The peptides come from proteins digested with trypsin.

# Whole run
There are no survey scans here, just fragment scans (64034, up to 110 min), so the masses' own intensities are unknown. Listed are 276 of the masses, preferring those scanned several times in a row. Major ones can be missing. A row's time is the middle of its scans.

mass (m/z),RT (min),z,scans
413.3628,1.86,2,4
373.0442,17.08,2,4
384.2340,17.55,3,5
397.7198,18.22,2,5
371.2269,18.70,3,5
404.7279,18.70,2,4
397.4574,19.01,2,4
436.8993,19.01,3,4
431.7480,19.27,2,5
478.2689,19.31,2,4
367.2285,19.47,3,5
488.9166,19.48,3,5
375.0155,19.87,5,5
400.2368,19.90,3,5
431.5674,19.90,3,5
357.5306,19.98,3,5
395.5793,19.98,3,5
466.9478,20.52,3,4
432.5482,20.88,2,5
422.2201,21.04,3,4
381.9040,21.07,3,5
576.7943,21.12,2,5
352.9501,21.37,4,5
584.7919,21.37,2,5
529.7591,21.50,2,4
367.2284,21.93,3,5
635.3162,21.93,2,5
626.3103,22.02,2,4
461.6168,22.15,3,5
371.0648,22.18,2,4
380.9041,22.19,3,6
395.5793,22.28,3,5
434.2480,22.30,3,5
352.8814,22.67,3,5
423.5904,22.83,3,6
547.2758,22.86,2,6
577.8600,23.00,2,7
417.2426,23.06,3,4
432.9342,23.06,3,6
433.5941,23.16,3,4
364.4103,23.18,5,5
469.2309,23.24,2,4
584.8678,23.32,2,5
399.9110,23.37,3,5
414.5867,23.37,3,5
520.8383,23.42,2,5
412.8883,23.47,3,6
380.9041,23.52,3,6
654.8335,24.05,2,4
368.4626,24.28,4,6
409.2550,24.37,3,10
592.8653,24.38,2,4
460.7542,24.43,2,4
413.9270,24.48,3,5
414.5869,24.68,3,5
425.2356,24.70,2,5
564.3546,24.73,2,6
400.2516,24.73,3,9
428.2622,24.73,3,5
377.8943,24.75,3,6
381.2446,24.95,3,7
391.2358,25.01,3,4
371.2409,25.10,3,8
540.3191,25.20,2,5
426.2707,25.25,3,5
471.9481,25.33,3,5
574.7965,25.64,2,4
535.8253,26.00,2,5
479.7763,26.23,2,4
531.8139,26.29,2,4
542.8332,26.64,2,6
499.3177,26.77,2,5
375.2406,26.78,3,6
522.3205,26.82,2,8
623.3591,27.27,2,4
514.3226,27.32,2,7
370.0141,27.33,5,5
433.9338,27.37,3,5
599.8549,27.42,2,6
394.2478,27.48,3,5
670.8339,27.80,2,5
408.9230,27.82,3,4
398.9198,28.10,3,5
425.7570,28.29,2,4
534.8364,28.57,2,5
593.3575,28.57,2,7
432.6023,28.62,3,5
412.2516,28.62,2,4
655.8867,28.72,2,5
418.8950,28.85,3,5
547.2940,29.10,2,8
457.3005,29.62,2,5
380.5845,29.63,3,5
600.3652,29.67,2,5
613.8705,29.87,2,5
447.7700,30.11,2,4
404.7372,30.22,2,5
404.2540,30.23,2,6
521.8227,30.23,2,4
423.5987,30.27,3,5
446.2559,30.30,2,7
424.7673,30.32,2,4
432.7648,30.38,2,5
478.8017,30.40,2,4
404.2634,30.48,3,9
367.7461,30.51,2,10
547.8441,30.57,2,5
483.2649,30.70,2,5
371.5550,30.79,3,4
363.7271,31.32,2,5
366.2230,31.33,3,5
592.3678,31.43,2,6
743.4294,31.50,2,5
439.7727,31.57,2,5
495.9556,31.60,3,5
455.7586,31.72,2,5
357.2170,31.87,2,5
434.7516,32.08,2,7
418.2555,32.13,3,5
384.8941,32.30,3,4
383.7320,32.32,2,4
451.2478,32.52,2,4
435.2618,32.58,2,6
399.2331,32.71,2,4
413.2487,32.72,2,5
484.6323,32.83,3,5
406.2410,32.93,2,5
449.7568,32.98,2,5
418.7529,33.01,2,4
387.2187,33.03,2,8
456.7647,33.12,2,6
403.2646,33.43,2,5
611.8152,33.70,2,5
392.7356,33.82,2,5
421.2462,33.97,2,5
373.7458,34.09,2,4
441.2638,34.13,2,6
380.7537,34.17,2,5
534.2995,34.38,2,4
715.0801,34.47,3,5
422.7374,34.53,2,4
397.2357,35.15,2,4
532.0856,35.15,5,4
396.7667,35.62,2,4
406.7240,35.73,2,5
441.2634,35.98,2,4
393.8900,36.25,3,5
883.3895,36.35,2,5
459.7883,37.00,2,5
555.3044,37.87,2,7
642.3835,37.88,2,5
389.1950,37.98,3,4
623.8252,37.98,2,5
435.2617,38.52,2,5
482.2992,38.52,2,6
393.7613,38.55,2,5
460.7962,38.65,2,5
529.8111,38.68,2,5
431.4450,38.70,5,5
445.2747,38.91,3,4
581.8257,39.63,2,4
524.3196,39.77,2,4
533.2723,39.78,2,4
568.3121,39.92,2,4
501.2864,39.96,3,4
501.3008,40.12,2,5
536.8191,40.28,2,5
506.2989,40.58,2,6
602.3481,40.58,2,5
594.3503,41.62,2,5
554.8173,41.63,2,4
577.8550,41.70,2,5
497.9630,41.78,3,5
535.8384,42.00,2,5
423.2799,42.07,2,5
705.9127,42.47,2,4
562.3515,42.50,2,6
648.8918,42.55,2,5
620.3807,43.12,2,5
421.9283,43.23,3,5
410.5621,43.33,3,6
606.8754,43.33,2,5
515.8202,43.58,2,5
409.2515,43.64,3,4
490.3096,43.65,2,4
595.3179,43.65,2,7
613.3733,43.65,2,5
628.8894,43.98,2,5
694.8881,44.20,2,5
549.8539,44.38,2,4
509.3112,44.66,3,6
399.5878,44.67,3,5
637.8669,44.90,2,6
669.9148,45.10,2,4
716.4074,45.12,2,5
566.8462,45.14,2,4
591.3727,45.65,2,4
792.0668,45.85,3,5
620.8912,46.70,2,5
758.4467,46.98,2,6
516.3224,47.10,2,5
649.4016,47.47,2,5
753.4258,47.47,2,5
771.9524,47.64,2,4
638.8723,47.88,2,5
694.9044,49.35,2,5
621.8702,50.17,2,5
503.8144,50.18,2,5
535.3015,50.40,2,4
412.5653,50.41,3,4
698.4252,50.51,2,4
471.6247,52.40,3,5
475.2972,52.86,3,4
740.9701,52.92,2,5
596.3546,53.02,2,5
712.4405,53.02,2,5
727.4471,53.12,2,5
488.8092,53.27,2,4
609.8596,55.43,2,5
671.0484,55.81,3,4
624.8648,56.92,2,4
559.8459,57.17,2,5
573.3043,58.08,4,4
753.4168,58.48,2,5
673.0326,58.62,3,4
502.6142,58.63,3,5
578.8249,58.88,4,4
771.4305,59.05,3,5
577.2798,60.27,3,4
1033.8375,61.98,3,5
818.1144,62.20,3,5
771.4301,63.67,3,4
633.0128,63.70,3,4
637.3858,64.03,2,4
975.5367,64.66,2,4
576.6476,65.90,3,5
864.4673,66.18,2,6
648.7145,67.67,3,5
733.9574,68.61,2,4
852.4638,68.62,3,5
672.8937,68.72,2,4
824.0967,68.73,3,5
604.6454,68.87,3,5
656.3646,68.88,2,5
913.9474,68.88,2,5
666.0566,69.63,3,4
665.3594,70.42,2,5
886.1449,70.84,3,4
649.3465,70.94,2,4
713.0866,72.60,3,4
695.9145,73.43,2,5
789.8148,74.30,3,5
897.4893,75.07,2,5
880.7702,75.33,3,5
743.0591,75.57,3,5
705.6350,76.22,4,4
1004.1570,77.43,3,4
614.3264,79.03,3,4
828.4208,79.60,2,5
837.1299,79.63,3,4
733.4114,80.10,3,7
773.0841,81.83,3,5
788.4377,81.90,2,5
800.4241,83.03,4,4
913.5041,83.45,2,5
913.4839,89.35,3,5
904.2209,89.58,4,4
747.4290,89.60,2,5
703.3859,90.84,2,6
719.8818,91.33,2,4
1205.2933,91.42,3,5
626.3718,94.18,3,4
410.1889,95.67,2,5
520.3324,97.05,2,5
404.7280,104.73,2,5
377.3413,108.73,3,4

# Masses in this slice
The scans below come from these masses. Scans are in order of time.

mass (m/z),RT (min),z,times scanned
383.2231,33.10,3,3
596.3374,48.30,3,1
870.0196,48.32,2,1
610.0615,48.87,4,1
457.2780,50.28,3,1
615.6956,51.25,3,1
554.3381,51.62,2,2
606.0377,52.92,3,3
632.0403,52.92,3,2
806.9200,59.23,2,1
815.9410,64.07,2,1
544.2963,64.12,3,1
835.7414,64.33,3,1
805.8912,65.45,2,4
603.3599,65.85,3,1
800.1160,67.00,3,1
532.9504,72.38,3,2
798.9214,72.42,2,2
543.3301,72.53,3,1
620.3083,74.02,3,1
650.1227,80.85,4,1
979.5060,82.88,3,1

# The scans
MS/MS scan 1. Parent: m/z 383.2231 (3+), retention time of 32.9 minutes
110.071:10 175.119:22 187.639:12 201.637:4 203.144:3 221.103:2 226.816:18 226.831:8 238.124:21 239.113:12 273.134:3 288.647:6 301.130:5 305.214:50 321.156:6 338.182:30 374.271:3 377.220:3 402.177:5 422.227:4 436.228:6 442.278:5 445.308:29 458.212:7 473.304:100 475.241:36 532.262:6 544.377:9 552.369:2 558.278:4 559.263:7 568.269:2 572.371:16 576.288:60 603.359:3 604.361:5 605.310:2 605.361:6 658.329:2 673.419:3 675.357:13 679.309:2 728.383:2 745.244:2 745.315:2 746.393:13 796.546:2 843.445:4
Fragment annotation: immonium H (110.071), y1 (175.119), internal TH-H2O (221.103), y3++ (238.124), internal TH (239.113), internal HY-CO (273.134), y4++ (288.647), internal HY (301.130), whole tag (305.214), y2-NH3 (321.156), y2 (338.182), a1 (374.271), prec-H2O+++ (377.220), internal THY (402.177), a2 (445.308), y3-NH3 (458.212), b2 (473.304), y3 (475.241), a3 (544.377), y4-H2O (558.278), y4-NH3 (559.263), b3 (572.371), y4 (576.288), y5-NH3 (658.329), b4 (673.419), y5 (675.357), y6-H2O (728.383), y6 (746.393)
Candidates:
  (tmtpro)-PAVTHYR (99%)

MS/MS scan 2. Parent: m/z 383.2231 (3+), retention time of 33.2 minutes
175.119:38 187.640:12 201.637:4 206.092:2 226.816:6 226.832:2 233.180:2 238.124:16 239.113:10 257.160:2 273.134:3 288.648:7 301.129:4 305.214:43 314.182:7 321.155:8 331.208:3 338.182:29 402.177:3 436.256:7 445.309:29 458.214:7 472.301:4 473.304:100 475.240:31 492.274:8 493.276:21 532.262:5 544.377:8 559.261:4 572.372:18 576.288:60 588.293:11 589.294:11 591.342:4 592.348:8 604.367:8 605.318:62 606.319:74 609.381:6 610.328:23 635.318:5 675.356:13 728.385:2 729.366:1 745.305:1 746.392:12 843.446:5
Same precursor as scan 1 and at about the same time. The peaks in common include scan 1's y1, y2, y3, y3++, y4, y4++, y5 and y6.
Fragment annotation: y1 (175.119), y3++ (238.124), internal TH (239.113), internal HY-CO (273.134), y4++ (288.648), internal HY (301.129), whole tag (305.214), y2-NH3 (321.155), y2 (338.182), internal THY (402.177), a2 (445.309), y3-NH3 (458.214), b2 (473.304), y3 (475.240), a3 (544.377), y4-NH3 (559.261), b3 (572.372), y4 (576.288), y5 (675.356), y6-H2O (728.385), y6-NH3 (729.366), y6 (746.392)
Candidates:
  (tmtpro)-PAVTHYR (99%)

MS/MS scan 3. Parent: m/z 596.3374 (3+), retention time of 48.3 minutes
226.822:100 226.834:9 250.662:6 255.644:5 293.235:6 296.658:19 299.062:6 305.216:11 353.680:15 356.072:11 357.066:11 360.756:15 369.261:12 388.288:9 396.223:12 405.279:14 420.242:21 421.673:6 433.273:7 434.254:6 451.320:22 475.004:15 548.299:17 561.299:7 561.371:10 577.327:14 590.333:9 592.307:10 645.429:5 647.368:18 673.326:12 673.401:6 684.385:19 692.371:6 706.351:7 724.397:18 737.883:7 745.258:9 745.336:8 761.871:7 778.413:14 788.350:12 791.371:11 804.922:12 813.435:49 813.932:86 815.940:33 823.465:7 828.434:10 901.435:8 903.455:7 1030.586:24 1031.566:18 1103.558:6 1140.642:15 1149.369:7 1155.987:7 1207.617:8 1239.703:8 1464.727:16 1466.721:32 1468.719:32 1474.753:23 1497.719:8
Fragment annotation: whole tag (305.216), y3++ (360.756), b1 (420.242), b2 (548.299), prec-H2O+++ (590.333), b3 (647.368), y9++ (684.385), b4 (778.413), y7 (1140.642), y8 (1239.703)
Candidates:
  (tmtpro)-DQVMSSDK(tmtpro)LR (90%)

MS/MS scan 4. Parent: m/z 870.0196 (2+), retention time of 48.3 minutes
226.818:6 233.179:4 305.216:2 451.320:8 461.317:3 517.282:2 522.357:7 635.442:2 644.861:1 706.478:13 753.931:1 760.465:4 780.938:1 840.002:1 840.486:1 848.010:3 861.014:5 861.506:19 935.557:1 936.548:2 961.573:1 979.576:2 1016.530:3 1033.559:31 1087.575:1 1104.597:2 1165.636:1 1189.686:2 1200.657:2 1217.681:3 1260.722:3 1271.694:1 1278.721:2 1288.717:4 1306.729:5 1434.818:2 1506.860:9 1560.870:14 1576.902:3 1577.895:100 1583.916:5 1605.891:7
Fragment annotation: whole tag (305.216), y1 (451.320), b1 (461.317), b7++ (517.282), y2 (522.357), y3 (635.442), b10++ (644.861), y4 (706.478), b4 (760.465), prec-H2O++ (861.014), b5 (861.506), y7-H2O (961.573), y7 (979.576), b7-NH3 (1016.530), b7 (1033.559), b8-NH3 (1087.575), b8 (1104.597), y9 (1165.636), a9 (1189.686), b9-NH3 (1200.657), b9 (1217.681), y10-H2O (1260.722), b10-NH3 (1271.694), y10 (1278.721), b10 (1288.717)
Candidates:
  (tmtpro)-RLGETGDAIAK(tmtpro) (99%)

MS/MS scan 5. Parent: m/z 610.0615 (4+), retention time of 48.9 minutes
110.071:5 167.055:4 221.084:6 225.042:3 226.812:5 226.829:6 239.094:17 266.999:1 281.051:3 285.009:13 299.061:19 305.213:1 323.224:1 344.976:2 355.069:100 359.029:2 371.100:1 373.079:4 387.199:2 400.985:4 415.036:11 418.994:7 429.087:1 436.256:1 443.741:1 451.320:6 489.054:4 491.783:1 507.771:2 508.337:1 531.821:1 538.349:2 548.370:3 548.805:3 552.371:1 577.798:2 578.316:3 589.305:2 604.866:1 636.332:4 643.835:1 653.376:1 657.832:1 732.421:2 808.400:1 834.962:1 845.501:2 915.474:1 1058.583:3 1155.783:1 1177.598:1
Fragment annotation: immonium H (110.071), whole tag (305.213), b4++ (387.199), b1 (436.256), b5++ (443.741), y1 (451.320), b6++ (507.771), y2 (538.349), b7++ (589.305), b3 (636.332), y3 (653.376), b8++ (657.832), y5 (915.474), b7 (1177.598)
Candidates:
  (tmtpro)-MAEHLQYHHADFDSK(tmtpro) (90%)

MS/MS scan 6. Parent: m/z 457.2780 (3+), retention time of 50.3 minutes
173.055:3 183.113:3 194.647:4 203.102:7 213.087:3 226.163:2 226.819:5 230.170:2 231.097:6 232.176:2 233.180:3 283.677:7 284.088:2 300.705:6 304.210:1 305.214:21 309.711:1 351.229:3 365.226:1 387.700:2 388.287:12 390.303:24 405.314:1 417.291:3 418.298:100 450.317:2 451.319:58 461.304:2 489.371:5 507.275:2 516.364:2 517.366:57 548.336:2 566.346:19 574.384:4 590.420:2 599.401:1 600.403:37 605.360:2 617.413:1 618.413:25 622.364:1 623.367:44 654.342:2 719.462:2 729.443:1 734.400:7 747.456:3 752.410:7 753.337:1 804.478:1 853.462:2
Fragment annotation: internal GD (173.055), internal TE-CO (203.102), internal TE-H2O (213.087), y1++ (226.163), internal TE (231.097), y2++ (283.677), whole tag (305.214), a1 (390.303), b1 (418.298), y1 (451.319), a2 (489.371), b2 (517.366), y2-H2O (548.336), y2 (566.346), a3 (590.420), b3-H2O (600.403), y3-H2O (605.360), b3 (618.413), y3 (623.367), a4 (719.462), b4-H2O (729.443), y4-H2O (734.400), b4 (747.456), y4 (752.410), b5 (804.478), y5 (853.462)
Candidates:
  (tmtpro)-IVTEGDK(tmtpro) (99%)

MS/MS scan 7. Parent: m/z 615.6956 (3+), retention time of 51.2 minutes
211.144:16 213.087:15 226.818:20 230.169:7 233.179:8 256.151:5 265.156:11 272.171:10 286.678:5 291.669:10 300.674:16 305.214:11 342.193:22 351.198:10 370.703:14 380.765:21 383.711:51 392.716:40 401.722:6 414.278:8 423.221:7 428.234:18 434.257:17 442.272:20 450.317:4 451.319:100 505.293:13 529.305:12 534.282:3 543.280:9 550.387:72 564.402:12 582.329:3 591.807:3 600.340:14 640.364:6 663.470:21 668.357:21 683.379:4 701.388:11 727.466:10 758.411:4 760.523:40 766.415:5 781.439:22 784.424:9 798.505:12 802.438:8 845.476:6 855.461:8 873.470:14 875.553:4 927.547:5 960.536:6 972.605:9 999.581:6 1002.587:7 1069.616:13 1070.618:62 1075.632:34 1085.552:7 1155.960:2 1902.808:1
Fragment annotation: internal PL (211.144), internal PD (213.087), b2-H2O++ (256.151), b2++ (265.156), b3-H2O++ (291.669), b3++ (300.674), whole tag (305.214), b4-H2O++ (342.193), b4++ (351.198), y4++ (380.765), b5-H2O++ (392.716), b5++ (401.722), a1 (414.278), internal PDPL (423.221), b6-H2O++ (428.234), b1 (442.272), y1 (451.319), b2 (529.305), b8++ (543.280), y2 (550.387), b3-H2O (582.329), b9++ (591.807), b3 (600.340), y3 (663.470), b4-H2O (683.379), b4 (701.388), y4 (760.523), b5-H2O (784.424), b5 (802.438), a6 (845.476), b6-H2O (855.461), b6 (873.470), y5 (875.553), y6 (972.605), b8 (1085.552)
Candidates:
  (tmtpro)-HSATTAPDPLVK(tmtpro) (99%)

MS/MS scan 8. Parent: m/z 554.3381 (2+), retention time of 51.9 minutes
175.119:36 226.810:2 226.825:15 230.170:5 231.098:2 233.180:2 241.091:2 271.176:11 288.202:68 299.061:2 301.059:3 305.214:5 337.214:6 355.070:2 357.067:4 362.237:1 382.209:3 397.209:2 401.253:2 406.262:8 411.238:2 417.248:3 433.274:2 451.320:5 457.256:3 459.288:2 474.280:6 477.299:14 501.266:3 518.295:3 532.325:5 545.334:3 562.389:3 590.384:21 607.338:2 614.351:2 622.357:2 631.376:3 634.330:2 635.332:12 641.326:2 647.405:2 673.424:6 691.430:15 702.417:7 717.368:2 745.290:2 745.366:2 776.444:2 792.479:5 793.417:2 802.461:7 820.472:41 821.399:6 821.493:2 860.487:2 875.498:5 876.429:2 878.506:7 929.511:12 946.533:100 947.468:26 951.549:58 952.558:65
Fragment annotation: y1 (175.119), y2-NH3 (271.176), y2 (288.202), whole tag (305.214), b1 (406.262), y3 (417.248), b2-H2O (459.288), b2 (477.299), y4-NH3 (501.266), y4 (518.295), prec-H2O++ (545.334), a3 (562.389), b3 (590.384), y5-NH3 (614.351), y5 (631.376), b4-H2O (673.424), b4 (691.430), y6 (702.417), a5 (792.479), b5-H2O (802.461), b5 (820.472)
Candidates:
  (tmtpro)-TALTEIR (90%)
  (tmtpro)-TAITELR (10%)

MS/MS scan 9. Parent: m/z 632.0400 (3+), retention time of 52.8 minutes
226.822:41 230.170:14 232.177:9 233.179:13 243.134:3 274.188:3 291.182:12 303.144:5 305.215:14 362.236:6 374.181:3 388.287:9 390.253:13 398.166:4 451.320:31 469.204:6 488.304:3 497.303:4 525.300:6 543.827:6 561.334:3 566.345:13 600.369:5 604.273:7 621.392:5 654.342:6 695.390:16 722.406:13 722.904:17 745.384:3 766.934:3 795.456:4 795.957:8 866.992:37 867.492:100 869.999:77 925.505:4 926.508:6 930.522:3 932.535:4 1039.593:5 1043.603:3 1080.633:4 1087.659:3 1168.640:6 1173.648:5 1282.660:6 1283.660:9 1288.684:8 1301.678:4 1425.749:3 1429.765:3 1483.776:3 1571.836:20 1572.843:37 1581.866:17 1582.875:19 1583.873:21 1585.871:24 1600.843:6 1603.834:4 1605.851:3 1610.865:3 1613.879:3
Fragment annotation: whole tag (305.215), b1 (362.236), y1 (451.320), a2 (497.303), b2 (525.300), b4++ (543.827), y2 (566.345), b5++ (600.369), b3 (654.342), y3 (695.390), b7++ (722.406), b7++ 13C (722.904)
Candidates:
  (tmtpro)-GYEK(tmtpro)LEDK(tmtpro) (90%)

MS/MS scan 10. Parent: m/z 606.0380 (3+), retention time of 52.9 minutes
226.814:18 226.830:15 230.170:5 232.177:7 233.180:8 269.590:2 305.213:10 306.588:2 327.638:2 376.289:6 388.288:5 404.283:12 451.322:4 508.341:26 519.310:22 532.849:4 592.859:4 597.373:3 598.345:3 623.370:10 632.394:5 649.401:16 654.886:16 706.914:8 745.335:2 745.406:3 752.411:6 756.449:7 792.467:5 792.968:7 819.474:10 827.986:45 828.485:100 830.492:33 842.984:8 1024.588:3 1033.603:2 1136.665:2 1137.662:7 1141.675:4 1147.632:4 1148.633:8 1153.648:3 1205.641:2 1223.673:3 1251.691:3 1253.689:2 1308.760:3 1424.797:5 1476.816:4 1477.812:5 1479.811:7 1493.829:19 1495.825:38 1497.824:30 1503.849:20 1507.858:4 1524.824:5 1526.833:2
Fragment annotation: whole tag (305.213), a1 (376.289), b1 (404.283), y1 (451.322), y2 (508.341), b2 (519.310), b4++ (532.849), y5++ (592.859), b5++ (597.373), y3 (623.370), b3 (632.394), y6++ (649.401), b6++ (654.886), y7++ (706.914), y4 (752.411), b6 (1308.760)
Candidates:
  (tmtpro)-VDLK(tmtpro)EDGK(tmtpro) (99%)

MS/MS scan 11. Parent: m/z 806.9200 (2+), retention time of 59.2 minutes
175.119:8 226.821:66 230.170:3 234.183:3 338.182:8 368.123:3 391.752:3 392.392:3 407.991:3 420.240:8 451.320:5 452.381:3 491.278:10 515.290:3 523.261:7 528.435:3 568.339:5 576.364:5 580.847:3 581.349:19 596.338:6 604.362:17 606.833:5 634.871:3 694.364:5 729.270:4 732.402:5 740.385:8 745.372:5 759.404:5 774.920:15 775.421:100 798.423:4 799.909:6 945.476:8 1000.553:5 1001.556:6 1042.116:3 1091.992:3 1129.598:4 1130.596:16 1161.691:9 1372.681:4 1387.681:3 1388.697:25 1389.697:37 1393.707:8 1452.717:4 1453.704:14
Fragment annotation: y1 (175.119), y2 (338.182), b1 (420.240), b2 (491.278), y4 (523.261), a3 (576.364), b3 (604.362), prec-CH4SO++ (774.920), y8-CH4SO (945.476), y10-CH4SO (1129.598)
Candidates:
  (tmtpro)-DALPLM(ox)ENAYR (90%)

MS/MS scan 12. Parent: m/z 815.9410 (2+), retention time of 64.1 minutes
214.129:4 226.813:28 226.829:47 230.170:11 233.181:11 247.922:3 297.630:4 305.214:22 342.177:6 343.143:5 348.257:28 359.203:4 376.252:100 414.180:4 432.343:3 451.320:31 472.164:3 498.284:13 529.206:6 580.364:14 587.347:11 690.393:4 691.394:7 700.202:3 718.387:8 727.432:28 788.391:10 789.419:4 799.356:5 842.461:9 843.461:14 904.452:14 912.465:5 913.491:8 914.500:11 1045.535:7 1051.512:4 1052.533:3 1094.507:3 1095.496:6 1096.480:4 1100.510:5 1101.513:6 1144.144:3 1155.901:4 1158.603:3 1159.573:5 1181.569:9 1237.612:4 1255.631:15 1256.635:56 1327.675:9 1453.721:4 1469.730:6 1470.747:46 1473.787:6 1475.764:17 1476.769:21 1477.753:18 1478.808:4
Fragment annotation: whole tag (305.214), internal PNM (343.143), a1 (348.257), b1 (376.252), internal PNMA (414.180), y1 (451.320), internal PNMAD (529.206), y2 (580.364), b3 (587.347), a4 (690.393), b4 (718.387), y3 (727.432), b5 (789.419), y4 (842.461), b6 (904.452), y5 (913.491), b7 (1051.512), y8-H2O (1237.612), y8 (1255.631)
Candidates:
  (tmtpro)-APNMADFEK(tmtpro) (99%)

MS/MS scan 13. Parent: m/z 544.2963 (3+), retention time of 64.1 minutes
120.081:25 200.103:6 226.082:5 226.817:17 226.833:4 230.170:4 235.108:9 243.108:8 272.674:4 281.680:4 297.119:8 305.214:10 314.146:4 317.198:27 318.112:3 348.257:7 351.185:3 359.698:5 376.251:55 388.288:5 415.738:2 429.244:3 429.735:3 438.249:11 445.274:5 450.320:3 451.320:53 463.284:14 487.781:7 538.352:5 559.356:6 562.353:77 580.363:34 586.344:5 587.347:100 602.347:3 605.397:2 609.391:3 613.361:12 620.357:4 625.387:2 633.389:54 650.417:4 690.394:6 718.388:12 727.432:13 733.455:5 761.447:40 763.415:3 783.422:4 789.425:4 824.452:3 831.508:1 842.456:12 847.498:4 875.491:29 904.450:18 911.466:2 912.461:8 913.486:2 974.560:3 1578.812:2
Same neutral mass as scan 12, at another charge and at about the same time. Recurring here: that scan's b3, b4, b5, b6, y1, y2, y3 and y4.
Fragment annotation: immonium F (120.081), y2-H2O++ (281.680), whole tag (305.214), internal MAD (318.112), a1 (348.257), b1 (376.251), y1 (451.320), a3 (559.356), y2-H2O (562.353), y2 (580.363), b3 (587.347), a4 (690.394), b4 (718.388), y3 (727.432), b5 (789.425), y4-H2O (824.452), y4 (842.456), b6 (904.450)
Candidates:
  (tmtpro)-APNMADFEK(tmtpro) (99%)

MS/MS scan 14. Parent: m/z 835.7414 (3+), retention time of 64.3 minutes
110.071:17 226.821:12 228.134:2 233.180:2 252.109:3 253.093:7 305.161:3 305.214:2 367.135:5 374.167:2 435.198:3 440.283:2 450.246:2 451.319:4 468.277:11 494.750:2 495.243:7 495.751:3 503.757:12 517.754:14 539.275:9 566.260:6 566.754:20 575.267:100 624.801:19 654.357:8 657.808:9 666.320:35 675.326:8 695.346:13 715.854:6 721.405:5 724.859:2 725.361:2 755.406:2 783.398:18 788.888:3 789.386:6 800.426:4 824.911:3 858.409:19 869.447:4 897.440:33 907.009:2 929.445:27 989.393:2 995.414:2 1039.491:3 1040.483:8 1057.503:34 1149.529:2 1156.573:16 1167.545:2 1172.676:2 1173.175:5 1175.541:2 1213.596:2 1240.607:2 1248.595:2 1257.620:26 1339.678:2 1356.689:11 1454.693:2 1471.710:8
Fragment annotation: immonium H (110.071), internal VQ (228.134), internal NH (252.109), internal HD (253.093), y2-NH3 (305.161), whole tag (305.214), internal NHD (367.135), internal SSAQ (374.167), a1 (440.283), y3 (450.246), b1 (468.277), b5++ (517.754), b6-H2O++ (566.260), b6-NH3++ (566.754), b6++ (575.267), b7++ (624.801), b2 (654.357), b8-H2O++ (666.320), b8++ (675.326), y6 (695.346), b9-H2O++ (715.854), b9++ (724.859), b9++ 13C (725.361), a3 (755.406), b3 (783.398), b10++ (788.888), b10++ 13C (789.386), y7 (858.409), a4 (869.447), b4 (897.440), y8 (929.445), y9-H2O (1039.491), y9-NH3 (1040.483), y9 (1057.503), b6 (1149.529), y10 (1156.573), b7 (1248.595), y11 (1257.620), y12 (1356.689), y13-NH3 (1454.693), y13 (1471.710)
Candidates:
  (tmtpro)-YWENHDVTVQAYSSAQFR (99%)

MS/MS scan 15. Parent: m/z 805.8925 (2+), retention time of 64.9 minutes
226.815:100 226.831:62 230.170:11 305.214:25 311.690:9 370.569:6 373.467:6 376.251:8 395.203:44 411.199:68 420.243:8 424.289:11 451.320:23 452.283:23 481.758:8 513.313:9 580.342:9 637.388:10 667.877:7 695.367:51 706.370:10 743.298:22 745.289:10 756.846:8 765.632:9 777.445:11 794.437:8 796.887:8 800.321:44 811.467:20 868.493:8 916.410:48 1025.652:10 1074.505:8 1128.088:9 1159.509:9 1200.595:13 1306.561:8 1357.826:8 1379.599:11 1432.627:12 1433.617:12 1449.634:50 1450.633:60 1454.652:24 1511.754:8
Fragment annotation: -
Candidates: not identified

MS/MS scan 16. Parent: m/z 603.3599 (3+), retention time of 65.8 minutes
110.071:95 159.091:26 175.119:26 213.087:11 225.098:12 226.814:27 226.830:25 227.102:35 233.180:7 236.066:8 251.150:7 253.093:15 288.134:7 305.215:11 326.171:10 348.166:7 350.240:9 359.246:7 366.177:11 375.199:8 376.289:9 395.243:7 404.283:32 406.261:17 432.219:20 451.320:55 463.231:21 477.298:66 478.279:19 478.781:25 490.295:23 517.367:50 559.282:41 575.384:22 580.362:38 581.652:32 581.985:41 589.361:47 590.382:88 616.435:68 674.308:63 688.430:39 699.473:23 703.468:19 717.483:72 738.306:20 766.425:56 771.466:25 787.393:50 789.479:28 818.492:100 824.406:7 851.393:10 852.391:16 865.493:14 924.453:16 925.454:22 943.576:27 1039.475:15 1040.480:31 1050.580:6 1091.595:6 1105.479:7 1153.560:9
Fragment annotation: whole tag (305.215), internal PEV (326.171), a1 (376.289), b1 (404.283), y1 (451.320), b2 (517.367), y2 (580.362), b3 (616.435), b4-H2O (699.473), b4 (717.483), y4 (766.425), y5 (865.493), b6 (943.576), y7 (1091.595)
Candidates:
  (tmtpro)-VIVTPEVGEQ(deam)K(tmtpro) (99%)

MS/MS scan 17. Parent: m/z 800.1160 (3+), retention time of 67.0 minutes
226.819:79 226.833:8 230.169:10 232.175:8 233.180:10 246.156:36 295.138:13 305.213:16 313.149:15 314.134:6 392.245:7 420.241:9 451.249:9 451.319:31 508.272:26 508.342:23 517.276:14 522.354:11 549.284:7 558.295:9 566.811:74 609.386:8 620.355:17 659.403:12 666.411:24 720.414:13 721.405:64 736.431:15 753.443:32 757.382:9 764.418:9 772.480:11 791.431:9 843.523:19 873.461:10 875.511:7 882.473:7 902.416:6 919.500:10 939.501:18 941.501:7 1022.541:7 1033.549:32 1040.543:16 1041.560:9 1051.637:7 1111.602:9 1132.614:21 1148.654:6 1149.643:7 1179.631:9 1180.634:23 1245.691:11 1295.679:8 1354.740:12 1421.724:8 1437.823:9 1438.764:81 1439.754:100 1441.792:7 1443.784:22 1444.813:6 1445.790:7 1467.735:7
Fragment annotation: internal PTN-H2O (295.138), whole tag (305.213), internal PTN (313.149), y1 (451.319), y2 (508.342), y3 (609.386), b3 (620.355), y4 (666.411), b4 (721.405), y5 (753.443), y6 (882.473), b6 (919.500), y7 (939.501), y8-H2O (1022.541), b7 (1033.549), y8 (1040.543), b8 (1132.614), b9 (1245.691)
Candidates:
  (tmtpro)-VSQ(deam)TPTNVLITGESGTGK(tmtpro) (95%)

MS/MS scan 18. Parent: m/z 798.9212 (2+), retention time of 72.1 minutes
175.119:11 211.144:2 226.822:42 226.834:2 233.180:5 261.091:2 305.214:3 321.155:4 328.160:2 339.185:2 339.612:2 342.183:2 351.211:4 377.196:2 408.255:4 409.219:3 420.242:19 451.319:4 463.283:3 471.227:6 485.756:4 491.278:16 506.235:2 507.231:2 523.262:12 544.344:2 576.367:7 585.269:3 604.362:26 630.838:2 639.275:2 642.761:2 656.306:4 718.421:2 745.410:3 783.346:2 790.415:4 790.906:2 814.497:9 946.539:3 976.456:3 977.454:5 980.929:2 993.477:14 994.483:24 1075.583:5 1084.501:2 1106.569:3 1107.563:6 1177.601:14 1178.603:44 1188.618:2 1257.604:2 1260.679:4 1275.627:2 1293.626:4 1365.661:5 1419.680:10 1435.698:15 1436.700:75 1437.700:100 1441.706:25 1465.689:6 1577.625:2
Compared with scan 11, the neutral mass is about 16.00 Da lighter. Recurring here: that scan's b1, b2, b3, y1 and y4.
Fragment annotation: y1 (175.119), whole tag (305.214), y2-NH3 (321.155), internal PLM (342.183), y3 (409.219), b1 (420.242), a2 (463.283), internal PLME (471.227), b2 (491.278), y4-NH3 (506.235), y4 (523.262), a3 (576.367), internal PLMEN (585.269), b3 (604.362), internal PLMENA (656.306), y6 (783.346), prec-NH3++ (790.415), b5 (814.497), y8-NH3 (976.456), y8 (993.477), y9 (1106.569), y10 (1177.601), b8 (1188.618)
Candidates:
  (tmtpro)-DALPLMENAYR (99%)

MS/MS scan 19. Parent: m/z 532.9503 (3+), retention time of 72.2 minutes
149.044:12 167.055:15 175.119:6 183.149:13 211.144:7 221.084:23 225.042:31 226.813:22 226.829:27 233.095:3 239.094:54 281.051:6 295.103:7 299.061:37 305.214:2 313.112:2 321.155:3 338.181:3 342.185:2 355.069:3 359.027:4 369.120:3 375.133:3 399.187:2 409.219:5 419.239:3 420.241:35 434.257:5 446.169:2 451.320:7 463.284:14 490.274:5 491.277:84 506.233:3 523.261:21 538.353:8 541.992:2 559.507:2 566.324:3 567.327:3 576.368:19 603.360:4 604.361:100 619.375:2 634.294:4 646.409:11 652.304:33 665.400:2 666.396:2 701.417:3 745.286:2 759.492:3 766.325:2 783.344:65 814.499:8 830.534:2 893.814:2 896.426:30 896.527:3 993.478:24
The same neutral mass as scan 18, at another charge and at about the same time. Shared peaks include that scan's b2, b3, b5, y1, y3, y4, y6 and y8.
Fragment annotation: y1 (175.119), internal LP-CO (183.149), internal LP (211.144), whole tag (305.214), y2-NH3 (321.155), y2 (338.181), internal PLM (342.185), internal MEN (375.133), y3 (409.219), b1 (420.241), internal MENA (446.169), a2 (463.284), b2 (491.277), y4-NH3 (506.233), y4 (523.261), a3 (576.368), b3 (604.361), y5-H2O (634.294), y5 (652.304), b4 (701.417), y6 (783.344), b5 (814.499), y7 (896.426), y8 (993.478)
Candidates:
  (tmtpro)-DALPLMENAYR (99%)

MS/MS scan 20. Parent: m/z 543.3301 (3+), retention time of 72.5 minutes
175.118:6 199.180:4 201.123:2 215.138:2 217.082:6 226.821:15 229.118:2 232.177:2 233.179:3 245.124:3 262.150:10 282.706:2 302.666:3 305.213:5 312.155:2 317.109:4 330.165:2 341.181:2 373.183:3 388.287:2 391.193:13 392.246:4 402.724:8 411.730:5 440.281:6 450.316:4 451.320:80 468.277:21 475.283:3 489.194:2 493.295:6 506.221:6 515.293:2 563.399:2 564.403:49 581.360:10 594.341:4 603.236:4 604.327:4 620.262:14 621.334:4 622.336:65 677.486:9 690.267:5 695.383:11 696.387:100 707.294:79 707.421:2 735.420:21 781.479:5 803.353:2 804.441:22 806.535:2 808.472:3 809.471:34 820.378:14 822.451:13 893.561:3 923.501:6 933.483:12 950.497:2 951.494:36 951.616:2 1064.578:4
Fragment annotation: internal IS (201.123), internal SE (217.082), y2++ (282.706), whole tag (305.213), internal EIS-H2O (312.155), internal EIS (330.165), b1 (392.246), y1 (451.320), b2-H2O (475.283), b2 (493.295), y2 (564.403), a3 (594.341), b3-H2O (604.327), b3 (622.336), y3 (677.486), a4 (707.421), b4 (735.420), b5-H2O (804.441), y4 (806.535), b5 (822.451), y5 (893.561), a6 (923.501), b6-H2O (933.483), b6 (951.494), b7 (1064.578)
Candidates:
  (tmtpro)-STEISELIK(tmtpro) (99%)

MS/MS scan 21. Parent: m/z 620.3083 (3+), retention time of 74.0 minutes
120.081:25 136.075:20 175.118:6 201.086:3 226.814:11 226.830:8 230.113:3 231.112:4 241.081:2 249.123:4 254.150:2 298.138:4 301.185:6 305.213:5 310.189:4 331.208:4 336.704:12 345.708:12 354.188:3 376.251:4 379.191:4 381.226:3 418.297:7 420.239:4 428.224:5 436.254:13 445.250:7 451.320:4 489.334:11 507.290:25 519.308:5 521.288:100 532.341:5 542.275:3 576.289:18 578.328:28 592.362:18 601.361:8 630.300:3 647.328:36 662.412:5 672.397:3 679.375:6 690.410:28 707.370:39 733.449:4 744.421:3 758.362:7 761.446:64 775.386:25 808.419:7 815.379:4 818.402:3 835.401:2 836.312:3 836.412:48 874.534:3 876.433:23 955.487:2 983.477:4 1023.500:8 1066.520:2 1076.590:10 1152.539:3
Fragment annotation: immonium F (120.081), y1 (175.118), internal AE (201.086), internal TQ (230.113), internal FT-H2O (231.112), internal FT (249.123), whole tag (305.213), y3 (331.208), y4-NH3 (428.224), b1 (436.254), y4 (445.250), b2 (507.290), y5 (576.289), b3 (578.328), y6-NH3 (630.300), y6 (647.328), a4 (679.375), b4 (707.370), y7-NH3 (758.362), y7 (775.386), a5 (808.419), b5-H2O (818.402), b5 (836.412), y8 (876.433), a6 (955.487), b6 (983.477), y9 (1023.500), b7-H2O (1066.520), y10 (1152.539)
Candidates:
  (tmtpro)-MAAEEFTQAMNGVR (99%)

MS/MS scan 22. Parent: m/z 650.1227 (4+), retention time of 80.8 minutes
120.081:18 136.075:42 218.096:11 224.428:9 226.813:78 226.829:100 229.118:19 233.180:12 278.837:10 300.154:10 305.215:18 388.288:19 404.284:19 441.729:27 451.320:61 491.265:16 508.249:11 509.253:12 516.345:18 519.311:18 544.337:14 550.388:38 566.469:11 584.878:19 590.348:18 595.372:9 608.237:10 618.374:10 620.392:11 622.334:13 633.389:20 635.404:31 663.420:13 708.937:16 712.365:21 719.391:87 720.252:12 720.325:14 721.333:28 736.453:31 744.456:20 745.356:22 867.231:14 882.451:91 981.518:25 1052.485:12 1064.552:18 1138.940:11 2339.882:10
Fragment annotation: immonium F (120.081), immonium Y (136.075), internal VE (229.118), internal VEA (300.154), whole tag (305.215), b1 (404.284), y1 (451.320), b2 (519.311), y2 (550.388), y5++ (584.878), b3 (590.348), y6++ (635.404), y7++ (708.937), b4 (719.391), y4 (736.453), y8++ (744.456), b5 (882.451), b6 (981.518)
Candidates:
  (tmtpro)-VN(deam)AEYVEAFTK(tmtpro)GEVK(tmtpro) (99%)

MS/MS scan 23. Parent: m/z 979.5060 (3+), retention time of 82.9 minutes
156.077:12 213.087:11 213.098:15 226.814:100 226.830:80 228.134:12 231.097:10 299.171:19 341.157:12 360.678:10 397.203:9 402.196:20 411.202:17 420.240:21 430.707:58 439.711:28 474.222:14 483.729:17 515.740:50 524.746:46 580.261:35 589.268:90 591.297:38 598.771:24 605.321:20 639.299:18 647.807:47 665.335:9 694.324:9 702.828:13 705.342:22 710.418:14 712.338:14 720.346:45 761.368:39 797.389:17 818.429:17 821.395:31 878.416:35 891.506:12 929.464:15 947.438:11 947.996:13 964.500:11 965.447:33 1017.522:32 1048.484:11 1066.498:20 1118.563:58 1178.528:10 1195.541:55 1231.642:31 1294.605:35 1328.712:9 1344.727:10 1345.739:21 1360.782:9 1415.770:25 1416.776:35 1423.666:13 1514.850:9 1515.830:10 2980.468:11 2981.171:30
Fragment annotation: y1 (156.077), y2 (213.098), internal QVA (299.171), y3 (341.157), b1 (420.240), y5 (591.297), b3 (605.321), y6 (705.342), b4 (720.346), y7 (818.429), b5 (821.395), b6 (878.416), y8-NH3 (929.464), b7-H2O (947.438), b7 (965.447), y9 (1017.522), b8-H2O (1048.484), b8 (1066.498), y10 (1118.563), b9 (1195.541), y11 (1231.642), b10 (1294.605), y12 (1344.727), y13 (1415.770), y13 13C (1416.776), y14 (1514.850)
Candidates:
  (tmtpro)-DANDTGSTEVQVALLTAQINHLQGH (99%)

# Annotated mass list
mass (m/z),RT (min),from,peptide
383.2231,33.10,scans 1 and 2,(tmtpro)-PAVTHYR
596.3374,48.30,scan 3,(tmtpro)-DQVMSSDK(tmtpro)LR
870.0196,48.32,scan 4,(tmtpro)-RLGETGDAIAK(tmtpro)
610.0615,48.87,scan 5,(tmtpro)-MAEHLQYHHADFDSK(tmtpro)
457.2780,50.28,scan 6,(tmtpro)-IVTEGDK(tmtpro)
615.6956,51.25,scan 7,(tmtpro)-HSATTAPDPLVK(tmtpro)
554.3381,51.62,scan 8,(tmtpro)-TALTEIR
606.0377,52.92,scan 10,(tmtpro)-VDLK(tmtpro)EDGK(tmtpro)
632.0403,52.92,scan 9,(tmtpro)-GYEK(tmtpro)LEDK(tmtpro)
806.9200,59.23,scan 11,(tmtpro)-DALPLM(ox)ENAYR
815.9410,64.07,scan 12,(tmtpro)-APNMADFEK(tmtpro)
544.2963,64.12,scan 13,(tmtpro)-APNMADFEK(tmtpro)
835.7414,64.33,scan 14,(tmtpro)-YWENHDVTVQAYSSAQFR
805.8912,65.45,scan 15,unlabelled
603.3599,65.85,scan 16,(tmtpro)-VIVTPEVGEQ(deam)K(tmtpro)
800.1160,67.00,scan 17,(tmtpro)-VSQ(deam)TPTNVLITGESGTGK(tmtpro)
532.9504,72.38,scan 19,(tmtpro)-DALPLMENAYR
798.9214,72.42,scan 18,(tmtpro)-DALPLMENAYR
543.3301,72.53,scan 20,(tmtpro)-STEISELIK(tmtpro)
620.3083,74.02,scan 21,(tmtpro)-MAAEEFTQAMNGVR
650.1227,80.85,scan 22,(tmtpro)-VN(deam)AEYVEAFTK(tmtpro)GEVK(tmtpro)
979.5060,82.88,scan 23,(tmtpro)-DANDTGSTEVQVALLTAQINHLQGH